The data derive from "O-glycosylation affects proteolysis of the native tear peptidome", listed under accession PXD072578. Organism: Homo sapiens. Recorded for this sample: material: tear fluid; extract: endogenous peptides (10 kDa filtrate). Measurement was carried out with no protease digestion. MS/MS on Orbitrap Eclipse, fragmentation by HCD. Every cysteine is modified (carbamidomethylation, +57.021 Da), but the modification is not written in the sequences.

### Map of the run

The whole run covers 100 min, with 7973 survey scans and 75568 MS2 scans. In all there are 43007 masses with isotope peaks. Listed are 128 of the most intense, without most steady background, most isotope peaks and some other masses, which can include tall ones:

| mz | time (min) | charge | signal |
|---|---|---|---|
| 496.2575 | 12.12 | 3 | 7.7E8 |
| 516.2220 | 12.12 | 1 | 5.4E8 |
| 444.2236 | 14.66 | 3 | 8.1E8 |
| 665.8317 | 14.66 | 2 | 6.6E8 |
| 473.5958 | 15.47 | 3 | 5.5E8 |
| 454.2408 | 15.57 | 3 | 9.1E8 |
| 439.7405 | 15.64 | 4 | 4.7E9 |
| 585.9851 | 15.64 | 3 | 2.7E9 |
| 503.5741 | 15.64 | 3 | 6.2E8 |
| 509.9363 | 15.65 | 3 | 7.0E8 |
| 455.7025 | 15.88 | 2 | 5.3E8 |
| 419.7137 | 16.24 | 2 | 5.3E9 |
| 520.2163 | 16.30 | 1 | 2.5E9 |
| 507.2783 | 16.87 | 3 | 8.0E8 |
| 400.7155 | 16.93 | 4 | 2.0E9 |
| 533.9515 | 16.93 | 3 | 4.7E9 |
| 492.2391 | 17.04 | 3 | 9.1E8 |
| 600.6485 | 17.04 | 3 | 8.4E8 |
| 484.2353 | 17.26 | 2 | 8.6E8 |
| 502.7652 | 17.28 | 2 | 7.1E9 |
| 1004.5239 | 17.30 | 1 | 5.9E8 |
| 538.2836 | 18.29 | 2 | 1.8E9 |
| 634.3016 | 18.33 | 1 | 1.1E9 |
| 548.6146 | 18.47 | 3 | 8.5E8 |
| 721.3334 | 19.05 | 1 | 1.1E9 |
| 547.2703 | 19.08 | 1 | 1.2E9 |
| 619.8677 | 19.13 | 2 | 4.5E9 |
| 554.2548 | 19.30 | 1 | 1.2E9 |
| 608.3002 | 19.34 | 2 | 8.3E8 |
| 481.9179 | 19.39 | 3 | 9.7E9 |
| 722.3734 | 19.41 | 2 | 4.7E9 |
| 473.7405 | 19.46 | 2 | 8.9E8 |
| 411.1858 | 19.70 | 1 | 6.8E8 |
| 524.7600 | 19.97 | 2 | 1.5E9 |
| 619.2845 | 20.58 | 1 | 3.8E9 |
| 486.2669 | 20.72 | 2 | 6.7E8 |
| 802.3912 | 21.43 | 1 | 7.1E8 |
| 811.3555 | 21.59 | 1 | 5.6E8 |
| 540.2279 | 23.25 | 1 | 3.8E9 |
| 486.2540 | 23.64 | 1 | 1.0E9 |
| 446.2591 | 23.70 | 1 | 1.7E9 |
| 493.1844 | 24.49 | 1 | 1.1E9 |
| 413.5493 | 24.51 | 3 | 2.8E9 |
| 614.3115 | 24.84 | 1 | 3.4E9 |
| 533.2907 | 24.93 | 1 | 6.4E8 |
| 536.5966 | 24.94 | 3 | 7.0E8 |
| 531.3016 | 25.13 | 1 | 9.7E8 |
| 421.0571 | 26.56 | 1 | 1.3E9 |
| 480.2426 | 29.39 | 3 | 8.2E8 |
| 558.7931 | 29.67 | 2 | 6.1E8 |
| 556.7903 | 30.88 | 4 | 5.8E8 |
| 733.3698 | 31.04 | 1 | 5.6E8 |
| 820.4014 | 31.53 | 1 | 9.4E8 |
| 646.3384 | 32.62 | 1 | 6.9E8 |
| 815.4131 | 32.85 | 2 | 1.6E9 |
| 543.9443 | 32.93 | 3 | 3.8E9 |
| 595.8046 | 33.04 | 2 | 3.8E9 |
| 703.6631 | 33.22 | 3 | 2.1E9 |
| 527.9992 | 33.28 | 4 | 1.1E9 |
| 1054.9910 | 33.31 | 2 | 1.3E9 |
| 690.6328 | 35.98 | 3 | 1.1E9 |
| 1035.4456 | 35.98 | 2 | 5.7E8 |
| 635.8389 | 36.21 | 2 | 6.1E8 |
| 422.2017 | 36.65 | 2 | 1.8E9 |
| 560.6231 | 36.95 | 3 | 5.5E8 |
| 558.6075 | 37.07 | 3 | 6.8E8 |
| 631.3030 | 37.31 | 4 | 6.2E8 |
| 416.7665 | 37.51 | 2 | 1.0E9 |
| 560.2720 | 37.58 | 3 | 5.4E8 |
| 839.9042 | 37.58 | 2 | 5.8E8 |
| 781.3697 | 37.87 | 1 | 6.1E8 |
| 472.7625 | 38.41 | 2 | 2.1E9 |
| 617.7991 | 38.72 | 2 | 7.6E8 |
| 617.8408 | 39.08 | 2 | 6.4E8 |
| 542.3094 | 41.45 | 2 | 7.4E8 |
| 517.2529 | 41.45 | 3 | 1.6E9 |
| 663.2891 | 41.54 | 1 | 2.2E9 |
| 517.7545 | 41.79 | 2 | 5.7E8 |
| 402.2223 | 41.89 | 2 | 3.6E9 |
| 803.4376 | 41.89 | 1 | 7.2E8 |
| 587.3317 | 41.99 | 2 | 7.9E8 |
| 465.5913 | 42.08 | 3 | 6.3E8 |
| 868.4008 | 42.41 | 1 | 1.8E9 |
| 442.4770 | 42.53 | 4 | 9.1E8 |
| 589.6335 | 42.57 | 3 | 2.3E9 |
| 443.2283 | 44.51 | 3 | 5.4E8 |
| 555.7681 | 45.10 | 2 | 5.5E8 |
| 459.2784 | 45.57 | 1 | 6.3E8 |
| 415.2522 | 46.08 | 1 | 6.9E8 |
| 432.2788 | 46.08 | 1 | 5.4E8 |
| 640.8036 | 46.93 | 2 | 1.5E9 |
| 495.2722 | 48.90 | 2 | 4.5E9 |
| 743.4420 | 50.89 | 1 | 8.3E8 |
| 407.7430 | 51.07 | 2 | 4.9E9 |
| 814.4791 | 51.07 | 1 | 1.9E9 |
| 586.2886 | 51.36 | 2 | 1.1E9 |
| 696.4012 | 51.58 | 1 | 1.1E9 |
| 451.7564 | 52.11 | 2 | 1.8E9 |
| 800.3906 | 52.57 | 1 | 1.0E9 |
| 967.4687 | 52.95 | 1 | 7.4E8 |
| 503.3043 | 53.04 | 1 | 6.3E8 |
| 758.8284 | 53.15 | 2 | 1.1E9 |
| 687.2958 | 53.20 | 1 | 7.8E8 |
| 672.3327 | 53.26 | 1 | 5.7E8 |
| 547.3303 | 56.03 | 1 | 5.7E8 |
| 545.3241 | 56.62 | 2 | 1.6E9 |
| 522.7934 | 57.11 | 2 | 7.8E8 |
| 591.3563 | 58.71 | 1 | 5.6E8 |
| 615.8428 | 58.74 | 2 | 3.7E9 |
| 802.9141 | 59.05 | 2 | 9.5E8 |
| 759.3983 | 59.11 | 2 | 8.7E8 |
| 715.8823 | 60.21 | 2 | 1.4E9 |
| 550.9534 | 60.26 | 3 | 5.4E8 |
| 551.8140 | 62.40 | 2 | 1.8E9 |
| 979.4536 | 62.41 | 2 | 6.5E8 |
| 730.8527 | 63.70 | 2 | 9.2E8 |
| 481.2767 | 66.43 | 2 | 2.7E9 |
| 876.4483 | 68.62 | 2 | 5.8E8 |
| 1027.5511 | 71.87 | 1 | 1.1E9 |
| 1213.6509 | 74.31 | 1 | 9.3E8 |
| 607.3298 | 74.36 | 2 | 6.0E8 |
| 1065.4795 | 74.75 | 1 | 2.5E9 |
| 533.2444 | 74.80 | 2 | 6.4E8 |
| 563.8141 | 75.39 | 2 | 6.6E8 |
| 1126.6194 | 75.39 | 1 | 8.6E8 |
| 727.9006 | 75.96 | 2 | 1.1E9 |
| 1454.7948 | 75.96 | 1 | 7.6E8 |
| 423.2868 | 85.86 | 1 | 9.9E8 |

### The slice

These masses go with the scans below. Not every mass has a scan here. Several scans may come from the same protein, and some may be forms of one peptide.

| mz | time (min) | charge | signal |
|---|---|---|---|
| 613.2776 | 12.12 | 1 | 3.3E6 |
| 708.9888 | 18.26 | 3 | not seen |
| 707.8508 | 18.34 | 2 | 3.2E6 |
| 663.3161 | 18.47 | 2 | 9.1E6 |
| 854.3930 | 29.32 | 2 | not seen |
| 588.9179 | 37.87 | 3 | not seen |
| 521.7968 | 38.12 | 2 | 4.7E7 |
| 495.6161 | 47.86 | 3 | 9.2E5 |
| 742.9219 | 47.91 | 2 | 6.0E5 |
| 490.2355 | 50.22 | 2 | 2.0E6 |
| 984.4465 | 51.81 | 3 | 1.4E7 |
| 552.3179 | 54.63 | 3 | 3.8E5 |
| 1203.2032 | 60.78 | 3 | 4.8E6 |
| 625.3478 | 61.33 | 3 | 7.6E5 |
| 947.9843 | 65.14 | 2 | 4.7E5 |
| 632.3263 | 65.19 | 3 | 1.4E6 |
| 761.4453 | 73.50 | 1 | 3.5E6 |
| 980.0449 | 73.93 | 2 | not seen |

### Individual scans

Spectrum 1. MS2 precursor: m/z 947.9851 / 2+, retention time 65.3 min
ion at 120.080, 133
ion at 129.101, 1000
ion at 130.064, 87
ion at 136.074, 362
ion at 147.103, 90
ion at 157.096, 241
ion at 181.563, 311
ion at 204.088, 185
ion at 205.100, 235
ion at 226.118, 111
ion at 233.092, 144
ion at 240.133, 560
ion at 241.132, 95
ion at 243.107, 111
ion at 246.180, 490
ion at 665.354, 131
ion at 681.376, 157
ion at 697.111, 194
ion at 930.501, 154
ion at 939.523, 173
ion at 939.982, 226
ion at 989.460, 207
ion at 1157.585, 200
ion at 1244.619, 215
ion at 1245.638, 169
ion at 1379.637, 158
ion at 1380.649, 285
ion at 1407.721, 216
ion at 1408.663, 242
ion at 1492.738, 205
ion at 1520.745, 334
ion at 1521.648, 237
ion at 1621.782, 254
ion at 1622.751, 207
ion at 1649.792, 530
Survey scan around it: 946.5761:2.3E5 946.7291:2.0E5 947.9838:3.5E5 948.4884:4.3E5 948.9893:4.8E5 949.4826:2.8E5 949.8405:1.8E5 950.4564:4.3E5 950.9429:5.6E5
Fragment matches: y2 +KV (246.180), b2 +TM (233.092), b10 (1157.585), b11 +S (1244.619), b13 +YL (1520.745), b14 +E (1649.792), a2 (205.100), imm. Y (136.074)
Putative peptide: TMQNLNDRLASYLEKV
Reliability: 0.90

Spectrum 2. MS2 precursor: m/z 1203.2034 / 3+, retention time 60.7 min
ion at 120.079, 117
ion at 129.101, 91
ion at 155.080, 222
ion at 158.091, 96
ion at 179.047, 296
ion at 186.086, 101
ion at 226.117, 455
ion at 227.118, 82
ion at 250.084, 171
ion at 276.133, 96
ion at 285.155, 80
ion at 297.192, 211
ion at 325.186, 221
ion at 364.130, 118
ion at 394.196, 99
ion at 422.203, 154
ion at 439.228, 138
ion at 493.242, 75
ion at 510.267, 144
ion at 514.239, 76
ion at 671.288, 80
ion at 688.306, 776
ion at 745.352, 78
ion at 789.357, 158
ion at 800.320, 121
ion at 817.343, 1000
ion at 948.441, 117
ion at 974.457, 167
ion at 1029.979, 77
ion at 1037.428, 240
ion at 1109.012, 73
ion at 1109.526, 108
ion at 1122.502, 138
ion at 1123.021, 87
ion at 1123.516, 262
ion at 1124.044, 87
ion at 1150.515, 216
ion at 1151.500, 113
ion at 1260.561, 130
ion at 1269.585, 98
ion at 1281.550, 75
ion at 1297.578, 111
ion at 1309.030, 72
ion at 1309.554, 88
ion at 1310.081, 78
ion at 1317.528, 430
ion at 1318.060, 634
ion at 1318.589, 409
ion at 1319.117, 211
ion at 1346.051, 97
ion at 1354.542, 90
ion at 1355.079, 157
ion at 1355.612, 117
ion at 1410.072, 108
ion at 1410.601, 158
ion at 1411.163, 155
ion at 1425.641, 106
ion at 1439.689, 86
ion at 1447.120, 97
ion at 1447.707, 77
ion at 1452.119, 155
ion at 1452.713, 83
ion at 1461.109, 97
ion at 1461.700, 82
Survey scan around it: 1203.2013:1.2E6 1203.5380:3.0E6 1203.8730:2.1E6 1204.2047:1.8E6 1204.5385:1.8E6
Fragment matches: nothing assigned
Putative peptide: no reliable match

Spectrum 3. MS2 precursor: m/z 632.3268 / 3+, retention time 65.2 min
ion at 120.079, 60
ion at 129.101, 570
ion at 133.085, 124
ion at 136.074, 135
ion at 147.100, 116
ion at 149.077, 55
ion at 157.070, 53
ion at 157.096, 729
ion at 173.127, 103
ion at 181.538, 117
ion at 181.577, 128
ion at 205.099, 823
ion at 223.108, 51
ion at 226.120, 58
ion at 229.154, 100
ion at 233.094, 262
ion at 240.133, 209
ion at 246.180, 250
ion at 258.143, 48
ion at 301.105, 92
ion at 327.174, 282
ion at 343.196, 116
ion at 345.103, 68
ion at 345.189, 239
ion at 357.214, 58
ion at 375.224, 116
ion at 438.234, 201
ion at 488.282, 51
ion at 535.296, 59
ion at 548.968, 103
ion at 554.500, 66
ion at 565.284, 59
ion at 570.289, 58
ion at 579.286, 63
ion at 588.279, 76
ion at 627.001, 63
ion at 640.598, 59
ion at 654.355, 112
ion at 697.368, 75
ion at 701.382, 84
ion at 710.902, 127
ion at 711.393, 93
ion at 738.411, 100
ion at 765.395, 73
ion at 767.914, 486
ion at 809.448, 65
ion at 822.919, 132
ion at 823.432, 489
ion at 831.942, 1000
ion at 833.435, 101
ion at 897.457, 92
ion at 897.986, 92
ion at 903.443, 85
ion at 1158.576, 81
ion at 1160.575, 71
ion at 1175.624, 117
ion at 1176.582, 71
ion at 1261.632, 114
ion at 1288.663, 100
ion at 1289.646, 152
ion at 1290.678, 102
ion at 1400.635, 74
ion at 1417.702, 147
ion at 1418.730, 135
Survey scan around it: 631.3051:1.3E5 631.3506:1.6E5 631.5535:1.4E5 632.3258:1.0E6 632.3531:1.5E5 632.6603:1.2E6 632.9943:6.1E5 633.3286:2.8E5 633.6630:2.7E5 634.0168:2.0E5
Fragment matches: y2 +KV (246.180), y3 +E (375.224), y6 +SYL (738.411), y7 +A (809.448), y11(2+) (654.355), y12(2+) +L (710.902), y13(2+) +N (767.914), y14(2+) +Q (831.942), y15(2+) +M (897.457), b2 +TM (233.094), b5 +QNL (588.279), b10(2+) (579.286), y2-NH3 (229.154), y3-H2O (357.214), y10-H2O (1175.624), y11-NH3 (1290.678), y14-NH3(2+) (823.432), b10-H2O(2+) (570.289), a2 (205.099), internal EK-H2O (240.133), internal EK (258.143), imm. Y (136.074)
Putative peptide: TMQNLNDRLASYLEKV
Reliability: 0.99

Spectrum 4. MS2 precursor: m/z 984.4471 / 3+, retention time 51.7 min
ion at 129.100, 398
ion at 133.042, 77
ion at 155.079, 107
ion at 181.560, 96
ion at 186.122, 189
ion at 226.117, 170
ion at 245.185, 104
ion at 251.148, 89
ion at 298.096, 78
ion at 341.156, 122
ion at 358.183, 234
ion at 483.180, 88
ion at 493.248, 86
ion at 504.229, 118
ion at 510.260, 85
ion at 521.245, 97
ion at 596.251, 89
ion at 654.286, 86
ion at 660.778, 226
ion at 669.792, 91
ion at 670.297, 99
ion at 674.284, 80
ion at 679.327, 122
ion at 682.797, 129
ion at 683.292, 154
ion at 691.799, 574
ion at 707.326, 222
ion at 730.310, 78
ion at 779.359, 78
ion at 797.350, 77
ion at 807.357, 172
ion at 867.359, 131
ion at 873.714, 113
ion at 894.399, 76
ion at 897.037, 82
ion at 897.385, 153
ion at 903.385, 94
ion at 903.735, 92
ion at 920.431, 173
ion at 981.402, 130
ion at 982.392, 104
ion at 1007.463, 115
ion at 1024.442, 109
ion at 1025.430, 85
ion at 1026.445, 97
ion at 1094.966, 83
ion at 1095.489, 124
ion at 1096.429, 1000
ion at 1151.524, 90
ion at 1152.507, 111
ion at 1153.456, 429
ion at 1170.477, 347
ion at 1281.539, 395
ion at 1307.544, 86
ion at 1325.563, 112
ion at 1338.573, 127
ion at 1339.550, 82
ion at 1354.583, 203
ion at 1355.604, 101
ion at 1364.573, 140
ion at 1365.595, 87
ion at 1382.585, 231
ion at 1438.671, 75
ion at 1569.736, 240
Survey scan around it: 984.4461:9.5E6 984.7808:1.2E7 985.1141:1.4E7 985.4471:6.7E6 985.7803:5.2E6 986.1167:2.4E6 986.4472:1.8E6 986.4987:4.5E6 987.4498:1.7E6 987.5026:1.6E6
Fragment matches: nothing assigned
Putative peptide: unidentified

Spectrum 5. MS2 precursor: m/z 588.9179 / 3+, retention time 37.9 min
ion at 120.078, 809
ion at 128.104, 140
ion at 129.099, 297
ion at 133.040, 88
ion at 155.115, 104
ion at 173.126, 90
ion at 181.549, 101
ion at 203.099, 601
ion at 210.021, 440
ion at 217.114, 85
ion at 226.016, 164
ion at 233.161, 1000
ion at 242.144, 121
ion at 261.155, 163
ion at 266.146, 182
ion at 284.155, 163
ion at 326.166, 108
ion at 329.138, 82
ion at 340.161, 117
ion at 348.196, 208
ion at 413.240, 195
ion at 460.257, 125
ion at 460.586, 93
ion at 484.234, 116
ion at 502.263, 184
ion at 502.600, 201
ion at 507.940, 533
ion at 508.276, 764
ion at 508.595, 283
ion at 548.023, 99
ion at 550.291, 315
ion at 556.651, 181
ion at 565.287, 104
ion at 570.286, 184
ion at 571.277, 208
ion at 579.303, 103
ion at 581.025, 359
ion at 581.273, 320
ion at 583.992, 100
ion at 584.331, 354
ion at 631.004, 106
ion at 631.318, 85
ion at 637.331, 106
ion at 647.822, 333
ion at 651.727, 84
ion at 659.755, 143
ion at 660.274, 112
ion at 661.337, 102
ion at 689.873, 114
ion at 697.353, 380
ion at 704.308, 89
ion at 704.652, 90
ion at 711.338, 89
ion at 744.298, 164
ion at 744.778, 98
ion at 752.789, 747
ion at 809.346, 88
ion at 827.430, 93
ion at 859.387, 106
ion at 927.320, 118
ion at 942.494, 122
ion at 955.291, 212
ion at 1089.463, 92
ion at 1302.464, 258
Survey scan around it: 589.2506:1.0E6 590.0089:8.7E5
Fragment matches: y2 +PS (203.099), y3 +H (340.161), y5 +PL (550.291), y8 +DGH (859.387), y12(2+) (659.755), y14(2+) +GE (752.789), b2 +FI (261.155), a2 (233.161), internal HPL (348.196), imm. F (120.078)
Putative peptide: FIGEDDNDDGHPLHPS
Reliability: 0.90

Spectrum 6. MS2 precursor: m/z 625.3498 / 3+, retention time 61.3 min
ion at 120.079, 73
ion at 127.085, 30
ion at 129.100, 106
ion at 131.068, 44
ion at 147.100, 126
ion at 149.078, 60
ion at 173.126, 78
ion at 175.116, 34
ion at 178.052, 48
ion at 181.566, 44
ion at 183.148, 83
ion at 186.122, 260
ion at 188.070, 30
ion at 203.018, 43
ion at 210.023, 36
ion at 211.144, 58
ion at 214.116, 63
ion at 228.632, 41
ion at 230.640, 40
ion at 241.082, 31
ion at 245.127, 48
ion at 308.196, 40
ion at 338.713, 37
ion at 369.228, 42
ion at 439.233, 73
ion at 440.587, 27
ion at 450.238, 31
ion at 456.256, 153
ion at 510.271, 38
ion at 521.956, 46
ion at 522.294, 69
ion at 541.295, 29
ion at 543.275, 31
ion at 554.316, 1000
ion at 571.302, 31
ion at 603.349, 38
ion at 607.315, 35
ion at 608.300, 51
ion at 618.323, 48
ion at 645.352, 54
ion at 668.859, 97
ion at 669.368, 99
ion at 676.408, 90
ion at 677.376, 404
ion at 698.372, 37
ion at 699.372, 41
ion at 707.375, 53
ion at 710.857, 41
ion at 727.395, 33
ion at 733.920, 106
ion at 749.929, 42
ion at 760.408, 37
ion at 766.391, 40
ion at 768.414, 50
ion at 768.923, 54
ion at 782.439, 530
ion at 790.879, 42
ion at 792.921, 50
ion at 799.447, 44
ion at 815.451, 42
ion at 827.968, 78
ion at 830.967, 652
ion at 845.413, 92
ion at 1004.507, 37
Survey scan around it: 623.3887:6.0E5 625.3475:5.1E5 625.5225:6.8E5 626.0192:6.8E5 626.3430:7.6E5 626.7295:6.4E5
Fragment matches: y1 +R (175.116), y4 +PPS (456.256), y4(2+) (228.632), y7 +PFV (799.447), y12(2+) (677.376), y13(2+) +L (733.920), y14(2+) +P (782.439), y15(2+) +P (830.967), y15(3+) (554.316), b2 +NV (214.116), y2-NH3 (245.127), y4-NH3 (439.233), y12-NH3(2+) (668.859), a2 (186.122), internal PL-CO (183.148), internal PL (211.144), internal PPL (308.196), imm. F (120.079)
Putative peptide: NVPPLPPRGFPFVPPSR
Reliability: 0.90

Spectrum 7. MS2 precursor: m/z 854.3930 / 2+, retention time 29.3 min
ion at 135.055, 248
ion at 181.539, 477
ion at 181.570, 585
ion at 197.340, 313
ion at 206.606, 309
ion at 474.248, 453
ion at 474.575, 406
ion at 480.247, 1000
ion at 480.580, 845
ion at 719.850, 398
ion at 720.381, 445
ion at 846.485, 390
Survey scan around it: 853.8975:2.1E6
Fragment matches: b5 (480.247)
Putative peptide: PPTSPSSPSQMMPHVQ
Reliability: 0.35

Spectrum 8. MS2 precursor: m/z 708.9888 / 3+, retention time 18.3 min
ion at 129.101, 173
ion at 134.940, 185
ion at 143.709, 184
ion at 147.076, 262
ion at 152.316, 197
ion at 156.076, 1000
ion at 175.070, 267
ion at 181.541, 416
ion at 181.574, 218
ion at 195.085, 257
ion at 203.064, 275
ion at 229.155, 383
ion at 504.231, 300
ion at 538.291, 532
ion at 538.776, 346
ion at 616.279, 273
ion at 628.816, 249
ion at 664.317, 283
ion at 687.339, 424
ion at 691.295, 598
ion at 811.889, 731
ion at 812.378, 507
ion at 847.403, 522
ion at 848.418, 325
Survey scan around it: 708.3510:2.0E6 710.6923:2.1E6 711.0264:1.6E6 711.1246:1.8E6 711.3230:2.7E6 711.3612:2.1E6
Fragment matches: nothing assigned
Putative peptide: unidentified

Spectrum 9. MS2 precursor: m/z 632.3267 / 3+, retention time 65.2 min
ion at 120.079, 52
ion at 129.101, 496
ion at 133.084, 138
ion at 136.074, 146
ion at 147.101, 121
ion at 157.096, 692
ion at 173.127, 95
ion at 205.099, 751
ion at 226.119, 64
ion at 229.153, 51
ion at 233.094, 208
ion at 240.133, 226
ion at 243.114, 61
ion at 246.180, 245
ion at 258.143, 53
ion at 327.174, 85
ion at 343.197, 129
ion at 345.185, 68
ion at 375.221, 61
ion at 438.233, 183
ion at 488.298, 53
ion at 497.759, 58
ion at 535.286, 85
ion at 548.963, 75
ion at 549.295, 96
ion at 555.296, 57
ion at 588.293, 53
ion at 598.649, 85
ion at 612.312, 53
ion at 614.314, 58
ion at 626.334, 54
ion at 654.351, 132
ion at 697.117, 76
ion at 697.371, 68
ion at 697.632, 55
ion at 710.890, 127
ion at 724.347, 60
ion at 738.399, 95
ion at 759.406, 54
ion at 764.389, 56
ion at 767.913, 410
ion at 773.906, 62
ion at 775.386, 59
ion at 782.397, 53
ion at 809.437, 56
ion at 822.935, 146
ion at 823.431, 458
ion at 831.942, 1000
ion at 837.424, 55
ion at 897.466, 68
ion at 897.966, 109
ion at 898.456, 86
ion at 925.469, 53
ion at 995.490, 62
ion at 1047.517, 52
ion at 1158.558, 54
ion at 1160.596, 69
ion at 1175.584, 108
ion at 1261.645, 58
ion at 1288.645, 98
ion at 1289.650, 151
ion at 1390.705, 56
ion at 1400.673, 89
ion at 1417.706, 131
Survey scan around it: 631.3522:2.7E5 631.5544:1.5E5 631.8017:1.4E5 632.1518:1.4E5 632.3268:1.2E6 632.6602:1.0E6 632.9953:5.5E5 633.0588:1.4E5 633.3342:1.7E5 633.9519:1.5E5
The same precursor as scan 3 and at about the same time. Shared peaks include scan 3's y3, y6, y7, y11(2+), y12(2+), y13(2+), y14(2+) and y15(2+).
Fragment matches: y2 +KV (246.180), y3 +E (375.221), y6 +SYL (738.399), y7 +A (809.437), y11(2+) (654.351), y12(2+) +L (710.890), y13(2+) +N (767.913), y14(2+) +Q (831.942), y15(2+) +M (897.466), b2 +TM (233.094), y2-NH3 (229.153), y13-NH3(2+) (759.406), y14-H2O(2+) (822.935), y14-NH3(2+) (823.431), a2 (205.099), internal EK-H2O (240.133), internal EK (258.143), imm. Y (136.074), y15(2+) iso1 (897.966)
Putative peptide: TMQNLNDRLASYLEKV
Reliability: 0.99

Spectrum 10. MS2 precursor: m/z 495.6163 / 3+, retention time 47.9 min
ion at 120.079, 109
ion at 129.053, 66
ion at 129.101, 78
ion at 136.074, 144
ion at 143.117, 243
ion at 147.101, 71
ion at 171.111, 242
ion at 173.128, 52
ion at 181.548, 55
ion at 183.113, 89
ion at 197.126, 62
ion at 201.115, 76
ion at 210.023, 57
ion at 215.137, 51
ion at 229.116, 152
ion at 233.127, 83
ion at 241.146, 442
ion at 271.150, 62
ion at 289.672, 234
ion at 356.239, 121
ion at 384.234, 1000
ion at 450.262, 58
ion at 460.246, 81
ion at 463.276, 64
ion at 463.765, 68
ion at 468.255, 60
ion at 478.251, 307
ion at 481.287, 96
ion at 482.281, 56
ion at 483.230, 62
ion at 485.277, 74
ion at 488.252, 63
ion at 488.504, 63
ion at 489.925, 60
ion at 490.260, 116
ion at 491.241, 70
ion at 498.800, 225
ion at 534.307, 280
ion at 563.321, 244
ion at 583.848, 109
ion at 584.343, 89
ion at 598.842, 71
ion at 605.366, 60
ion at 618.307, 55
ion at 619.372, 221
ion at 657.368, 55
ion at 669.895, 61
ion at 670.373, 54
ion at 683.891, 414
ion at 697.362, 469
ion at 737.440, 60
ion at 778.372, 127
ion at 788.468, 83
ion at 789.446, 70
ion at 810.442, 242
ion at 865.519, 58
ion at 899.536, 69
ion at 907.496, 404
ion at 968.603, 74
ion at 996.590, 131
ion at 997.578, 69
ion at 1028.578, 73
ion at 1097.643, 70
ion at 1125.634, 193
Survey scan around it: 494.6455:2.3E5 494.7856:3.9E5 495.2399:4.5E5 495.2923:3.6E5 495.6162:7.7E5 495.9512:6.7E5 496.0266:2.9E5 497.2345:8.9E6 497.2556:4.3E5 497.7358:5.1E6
Fragment matches: y2 +PV (215.137), y4 +YR (534.307), y5 +Y (697.362), y6 +L (810.442), y7 +P (907.496), b2 +RN (271.150), b3 +L (384.234), b4 +P (481.287), b4(2+) (241.146), b5(2+) +P (289.672), b7 +PL (788.468), y2-H2O (197.126), b4-H2O (463.276), a3 (356.239), internal YYR (483.230), imm. Y (136.074)
Putative peptide: RNLPPPLYYRPV
Reliability: 0.98

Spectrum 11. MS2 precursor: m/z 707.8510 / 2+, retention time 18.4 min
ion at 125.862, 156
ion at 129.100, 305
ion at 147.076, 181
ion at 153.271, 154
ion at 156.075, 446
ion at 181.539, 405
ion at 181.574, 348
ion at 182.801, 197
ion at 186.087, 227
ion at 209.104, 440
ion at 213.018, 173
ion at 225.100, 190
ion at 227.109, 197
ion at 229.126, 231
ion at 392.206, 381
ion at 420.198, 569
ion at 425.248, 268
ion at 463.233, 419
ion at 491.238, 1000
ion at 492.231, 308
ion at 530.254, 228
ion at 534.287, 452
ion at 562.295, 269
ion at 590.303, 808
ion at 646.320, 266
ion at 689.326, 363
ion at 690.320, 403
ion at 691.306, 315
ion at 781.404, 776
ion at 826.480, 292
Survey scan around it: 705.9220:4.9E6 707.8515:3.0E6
Fragment matches: nothing assigned
Putative peptide: not identified

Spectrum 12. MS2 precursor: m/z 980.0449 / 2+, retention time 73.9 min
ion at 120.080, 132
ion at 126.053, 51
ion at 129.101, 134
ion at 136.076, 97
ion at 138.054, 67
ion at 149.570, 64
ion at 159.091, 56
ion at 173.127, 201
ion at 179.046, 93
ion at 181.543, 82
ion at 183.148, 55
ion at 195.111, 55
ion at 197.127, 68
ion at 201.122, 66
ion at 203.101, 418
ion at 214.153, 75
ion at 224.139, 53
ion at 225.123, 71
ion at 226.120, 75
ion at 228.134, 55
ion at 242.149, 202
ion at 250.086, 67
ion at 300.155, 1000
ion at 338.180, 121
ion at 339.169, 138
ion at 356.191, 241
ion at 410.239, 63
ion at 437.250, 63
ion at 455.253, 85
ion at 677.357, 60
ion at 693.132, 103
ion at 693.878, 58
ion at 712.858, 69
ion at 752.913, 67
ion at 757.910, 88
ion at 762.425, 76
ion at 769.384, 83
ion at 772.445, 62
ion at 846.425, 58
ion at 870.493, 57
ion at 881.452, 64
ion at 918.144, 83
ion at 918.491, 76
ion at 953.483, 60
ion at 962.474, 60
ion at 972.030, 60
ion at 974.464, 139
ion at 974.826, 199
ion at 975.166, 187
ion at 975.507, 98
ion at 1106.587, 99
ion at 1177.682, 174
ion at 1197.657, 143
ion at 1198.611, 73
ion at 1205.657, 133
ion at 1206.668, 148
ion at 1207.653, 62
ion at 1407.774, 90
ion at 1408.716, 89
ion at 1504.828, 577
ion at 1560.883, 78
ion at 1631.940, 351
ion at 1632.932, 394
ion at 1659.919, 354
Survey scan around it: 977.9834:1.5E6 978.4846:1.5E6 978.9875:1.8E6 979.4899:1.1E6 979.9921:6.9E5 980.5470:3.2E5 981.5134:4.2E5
Fragment matches: y2 +PS (203.101), y3 +P (300.155), y13 (1407.774), y14 +P (1504.828), y14(2+) (752.913), b2 +QL (242.149), b3 +N (356.191), b4 +V (455.253), b14 (1560.883), b15 +V (1659.919), b2-H2O (224.139), b2-NH3 (225.123), b3-H2O (338.180), b3-NH3 (339.169), b4-H2O (437.250), b16-NH3(2+) (870.493), a2 (214.153), a15 (1631.940), internal PP (195.111), internal VP (197.127), internal LN (228.134), imm. F (120.080), a15 iso1 (1632.932)
Putative peptide: QLNVPPLPPRGFPFVPPS
Reliability: 0.90

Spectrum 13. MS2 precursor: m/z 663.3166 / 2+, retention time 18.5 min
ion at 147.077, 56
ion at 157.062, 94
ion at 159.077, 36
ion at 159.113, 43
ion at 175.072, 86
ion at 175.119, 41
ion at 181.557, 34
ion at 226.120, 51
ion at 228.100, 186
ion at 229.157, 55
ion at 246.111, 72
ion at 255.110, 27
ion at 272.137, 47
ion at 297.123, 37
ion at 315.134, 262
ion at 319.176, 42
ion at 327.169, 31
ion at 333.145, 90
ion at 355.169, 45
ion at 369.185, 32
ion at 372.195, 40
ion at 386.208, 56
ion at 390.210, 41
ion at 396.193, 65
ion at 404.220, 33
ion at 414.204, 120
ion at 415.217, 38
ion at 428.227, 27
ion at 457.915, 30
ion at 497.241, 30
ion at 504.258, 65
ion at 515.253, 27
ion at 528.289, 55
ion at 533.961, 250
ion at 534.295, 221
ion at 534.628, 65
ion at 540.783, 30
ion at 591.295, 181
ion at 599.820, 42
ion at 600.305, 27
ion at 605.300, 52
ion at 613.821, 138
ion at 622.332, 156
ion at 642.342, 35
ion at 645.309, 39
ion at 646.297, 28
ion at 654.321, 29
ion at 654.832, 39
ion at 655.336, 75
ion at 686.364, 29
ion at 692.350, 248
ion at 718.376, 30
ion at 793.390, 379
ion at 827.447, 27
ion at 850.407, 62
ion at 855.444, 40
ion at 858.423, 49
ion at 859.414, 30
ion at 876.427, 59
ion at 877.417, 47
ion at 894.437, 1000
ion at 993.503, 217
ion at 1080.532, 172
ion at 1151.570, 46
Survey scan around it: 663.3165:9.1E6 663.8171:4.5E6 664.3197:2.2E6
Fragment matches: y1 +R (175.119), y3 +SG (319.176), y4 +A (390.210), y5 +N (504.258), y6 +S (591.295), y7 +T (692.350), y8 +T (793.390), y9 +T (894.437), y10 +V (993.503), y11 +S (1080.532), y11(2+) (540.783), y12 +A (1151.570), b2 +SS (175.072), b3 +A (246.111), b4 +S (333.145), y4-H2O (372.195), y9-H2O (876.427), y9-NH3 (877.417), b2-H2O (157.062), b3-H2O (228.100), b4-H2O (315.134), b5-H2O (414.204), b6-H2O (515.253), a2 (147.077), precursor-H2O(2+) (654.321), internal SA (159.077)
Putative peptide: SSASVTTTSNASGR
Reliability: 0.99

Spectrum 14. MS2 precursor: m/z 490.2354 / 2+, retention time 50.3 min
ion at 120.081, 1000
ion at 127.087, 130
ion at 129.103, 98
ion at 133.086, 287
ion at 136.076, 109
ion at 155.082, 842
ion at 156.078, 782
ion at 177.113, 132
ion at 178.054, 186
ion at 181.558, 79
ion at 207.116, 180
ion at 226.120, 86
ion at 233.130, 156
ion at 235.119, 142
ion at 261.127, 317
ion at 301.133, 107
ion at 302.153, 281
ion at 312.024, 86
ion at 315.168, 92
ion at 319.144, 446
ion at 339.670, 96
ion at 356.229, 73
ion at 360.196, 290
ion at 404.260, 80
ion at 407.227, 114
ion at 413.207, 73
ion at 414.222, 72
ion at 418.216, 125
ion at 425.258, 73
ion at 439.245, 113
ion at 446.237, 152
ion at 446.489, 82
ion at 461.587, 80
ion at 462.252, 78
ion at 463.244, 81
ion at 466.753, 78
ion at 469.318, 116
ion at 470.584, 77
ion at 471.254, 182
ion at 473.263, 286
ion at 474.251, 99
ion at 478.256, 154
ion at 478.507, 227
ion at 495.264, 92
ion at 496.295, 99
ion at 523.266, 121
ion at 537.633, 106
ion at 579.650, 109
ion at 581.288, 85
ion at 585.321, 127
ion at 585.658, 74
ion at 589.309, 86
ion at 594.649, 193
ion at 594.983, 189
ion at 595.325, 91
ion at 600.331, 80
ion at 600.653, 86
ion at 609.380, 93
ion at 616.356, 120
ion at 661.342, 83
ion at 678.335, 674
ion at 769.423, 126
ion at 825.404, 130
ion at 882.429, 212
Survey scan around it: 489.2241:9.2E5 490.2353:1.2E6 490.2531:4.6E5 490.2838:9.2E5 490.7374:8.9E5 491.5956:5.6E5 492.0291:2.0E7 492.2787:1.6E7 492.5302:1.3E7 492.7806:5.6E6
Fragment matches: y1 +H (156.078), y2 +Y (319.144), y3 +V (418.216), y4 +Y (581.288), y5 +P (678.335), y5(2+) (339.670), y6 +F (825.404), y6(2+) (413.207), y7 +G (882.429), b2 +PG (155.082), b3 +F (302.153), b6 +PYV (661.342), y2-H2O (301.133), a2 (127.087), internal PY-CO (233.130), internal PY (261.127), internal PYV (360.196), internal PYVY (523.266), imm. F (120.081), imm. Y (136.076)
Putative peptide: PGFPYVYH
Reliability: 0.99

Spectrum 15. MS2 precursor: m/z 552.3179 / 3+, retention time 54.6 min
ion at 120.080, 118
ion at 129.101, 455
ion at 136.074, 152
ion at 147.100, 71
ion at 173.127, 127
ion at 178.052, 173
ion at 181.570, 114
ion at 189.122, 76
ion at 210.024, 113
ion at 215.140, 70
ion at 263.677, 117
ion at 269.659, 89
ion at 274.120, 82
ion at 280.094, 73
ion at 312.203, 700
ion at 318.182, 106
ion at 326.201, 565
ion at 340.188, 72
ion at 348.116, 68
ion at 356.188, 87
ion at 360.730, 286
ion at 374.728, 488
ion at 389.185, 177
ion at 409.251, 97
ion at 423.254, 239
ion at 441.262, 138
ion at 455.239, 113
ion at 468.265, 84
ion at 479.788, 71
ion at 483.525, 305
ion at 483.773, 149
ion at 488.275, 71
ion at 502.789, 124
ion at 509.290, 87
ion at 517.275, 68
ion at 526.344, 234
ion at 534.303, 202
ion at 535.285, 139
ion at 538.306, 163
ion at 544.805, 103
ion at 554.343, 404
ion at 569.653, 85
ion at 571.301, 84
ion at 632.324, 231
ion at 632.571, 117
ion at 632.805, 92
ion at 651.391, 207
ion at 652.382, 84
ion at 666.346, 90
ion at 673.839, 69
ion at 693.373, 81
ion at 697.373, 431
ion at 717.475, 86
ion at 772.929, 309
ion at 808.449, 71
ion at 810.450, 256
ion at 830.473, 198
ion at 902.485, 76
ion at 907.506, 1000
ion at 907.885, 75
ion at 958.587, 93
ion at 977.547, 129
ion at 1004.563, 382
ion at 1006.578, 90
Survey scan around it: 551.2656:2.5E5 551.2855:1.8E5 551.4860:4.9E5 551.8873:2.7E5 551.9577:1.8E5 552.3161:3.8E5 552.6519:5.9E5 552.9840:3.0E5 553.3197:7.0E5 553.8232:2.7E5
Relative to scan 10, this peptide measures about 170.10 Da heavier. The peaks in common include scan 10's y2, y4, y5, y6 and y7. Shifted by that mass, divided by the ion's charge: that scan's b2 to 441.262 (b4 here), b3 to 554.343 (b5 here), b4 to 651.391 (b6 here), b4(2+) to 326.201 (b6(2+) here), b5(2+) to 374.728 (b7(2+) here).
Fragment matches: y2 +PV (215.140), y4 +YR (534.303), y5 +Y (697.373), y6 +L (810.450), y7 +P (907.506), y8 +P (1004.563), y8(2+) (502.789), b4 (441.262), b5 +L (554.343), b6 +P (651.391), b6(2+) (326.201), b7(2+) +P (374.728), b8(2+) +P (423.254), b9 +L (958.587), b9(2+) (479.788), y4-NH3 (517.275), a5 (526.344), internal PLYYR (693.373), imm. Y (136.074)
Putative peptide: GIRNLPPPLYYRPV
Reliability: 0.99

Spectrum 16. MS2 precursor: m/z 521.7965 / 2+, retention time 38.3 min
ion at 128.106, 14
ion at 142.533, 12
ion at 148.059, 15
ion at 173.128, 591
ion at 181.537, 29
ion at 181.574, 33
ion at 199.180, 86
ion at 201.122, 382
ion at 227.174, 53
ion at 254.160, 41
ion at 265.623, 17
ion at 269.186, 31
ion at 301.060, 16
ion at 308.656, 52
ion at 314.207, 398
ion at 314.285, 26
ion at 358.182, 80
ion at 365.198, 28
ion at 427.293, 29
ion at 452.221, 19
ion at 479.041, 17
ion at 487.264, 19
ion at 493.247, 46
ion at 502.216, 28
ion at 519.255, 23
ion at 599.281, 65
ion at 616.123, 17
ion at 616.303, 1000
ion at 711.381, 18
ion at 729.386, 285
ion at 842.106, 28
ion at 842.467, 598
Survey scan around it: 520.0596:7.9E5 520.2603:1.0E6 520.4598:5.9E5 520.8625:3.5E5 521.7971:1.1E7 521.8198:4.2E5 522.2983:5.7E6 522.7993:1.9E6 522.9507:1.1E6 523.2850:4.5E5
Fragment matches: nothing assigned
Putative peptide: unassigned

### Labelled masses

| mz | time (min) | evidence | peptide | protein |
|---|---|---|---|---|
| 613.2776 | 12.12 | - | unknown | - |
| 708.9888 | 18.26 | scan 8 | unknown | - |
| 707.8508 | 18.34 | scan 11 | unknown | - |
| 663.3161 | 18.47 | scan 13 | SSASVTTTSNASGR | KRT13 (or a close relative), a contaminant |
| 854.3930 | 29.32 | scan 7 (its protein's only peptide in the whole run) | PPTSPSSPSQMMPHVQ (only a guess) | MTM1, if the peptide is right (rests on one peptide) |
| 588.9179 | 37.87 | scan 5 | FIGEDDNDDGHPLHPS | PRR27 |
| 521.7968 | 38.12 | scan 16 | unknown | - |
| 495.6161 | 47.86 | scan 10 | RNLPPPLYYRPV | PRR27 |
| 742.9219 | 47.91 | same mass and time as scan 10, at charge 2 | RNLPPPLYYRPV | PRR27 |
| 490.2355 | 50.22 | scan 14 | PGFPYVYH | PRR27 |
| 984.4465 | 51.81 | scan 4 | unknown | - |
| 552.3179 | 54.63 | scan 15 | GIRNLPPPLYYRPV | PRR27 |
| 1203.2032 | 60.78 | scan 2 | unknown | - |
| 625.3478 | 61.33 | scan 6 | NVPPLPPRGFPFVPPSR | PRR27 |
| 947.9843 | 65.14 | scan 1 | TMQNLNDRLASYLEKV | KRT13 (or a close relative), a contaminant |
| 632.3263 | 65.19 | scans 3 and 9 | TMQNLNDRLASYLEKV | KRT13 (or a close relative), a contaminant |
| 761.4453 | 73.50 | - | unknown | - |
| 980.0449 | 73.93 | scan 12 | QLNVPPLPPRGFPFVPPS | PRR27 |

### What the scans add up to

- Scans 1, 3, 9 and 13: 2 peptides of Keratin, type I cytoskeletal 13 (KRT13, P13646), a common contaminant. These scans cover residues 107-122 and 437-450 of its 458 residues. 1 of the peptides could also come from a close relative.
- Scans 5, 6, 10, 12, 14 and 15: 6 peptides of Proline-rich protein 27 (PRR27, Q6MZM9). These scans cover residues 22-37, 43-56, 82-89 and 98-116 of its 219 residues.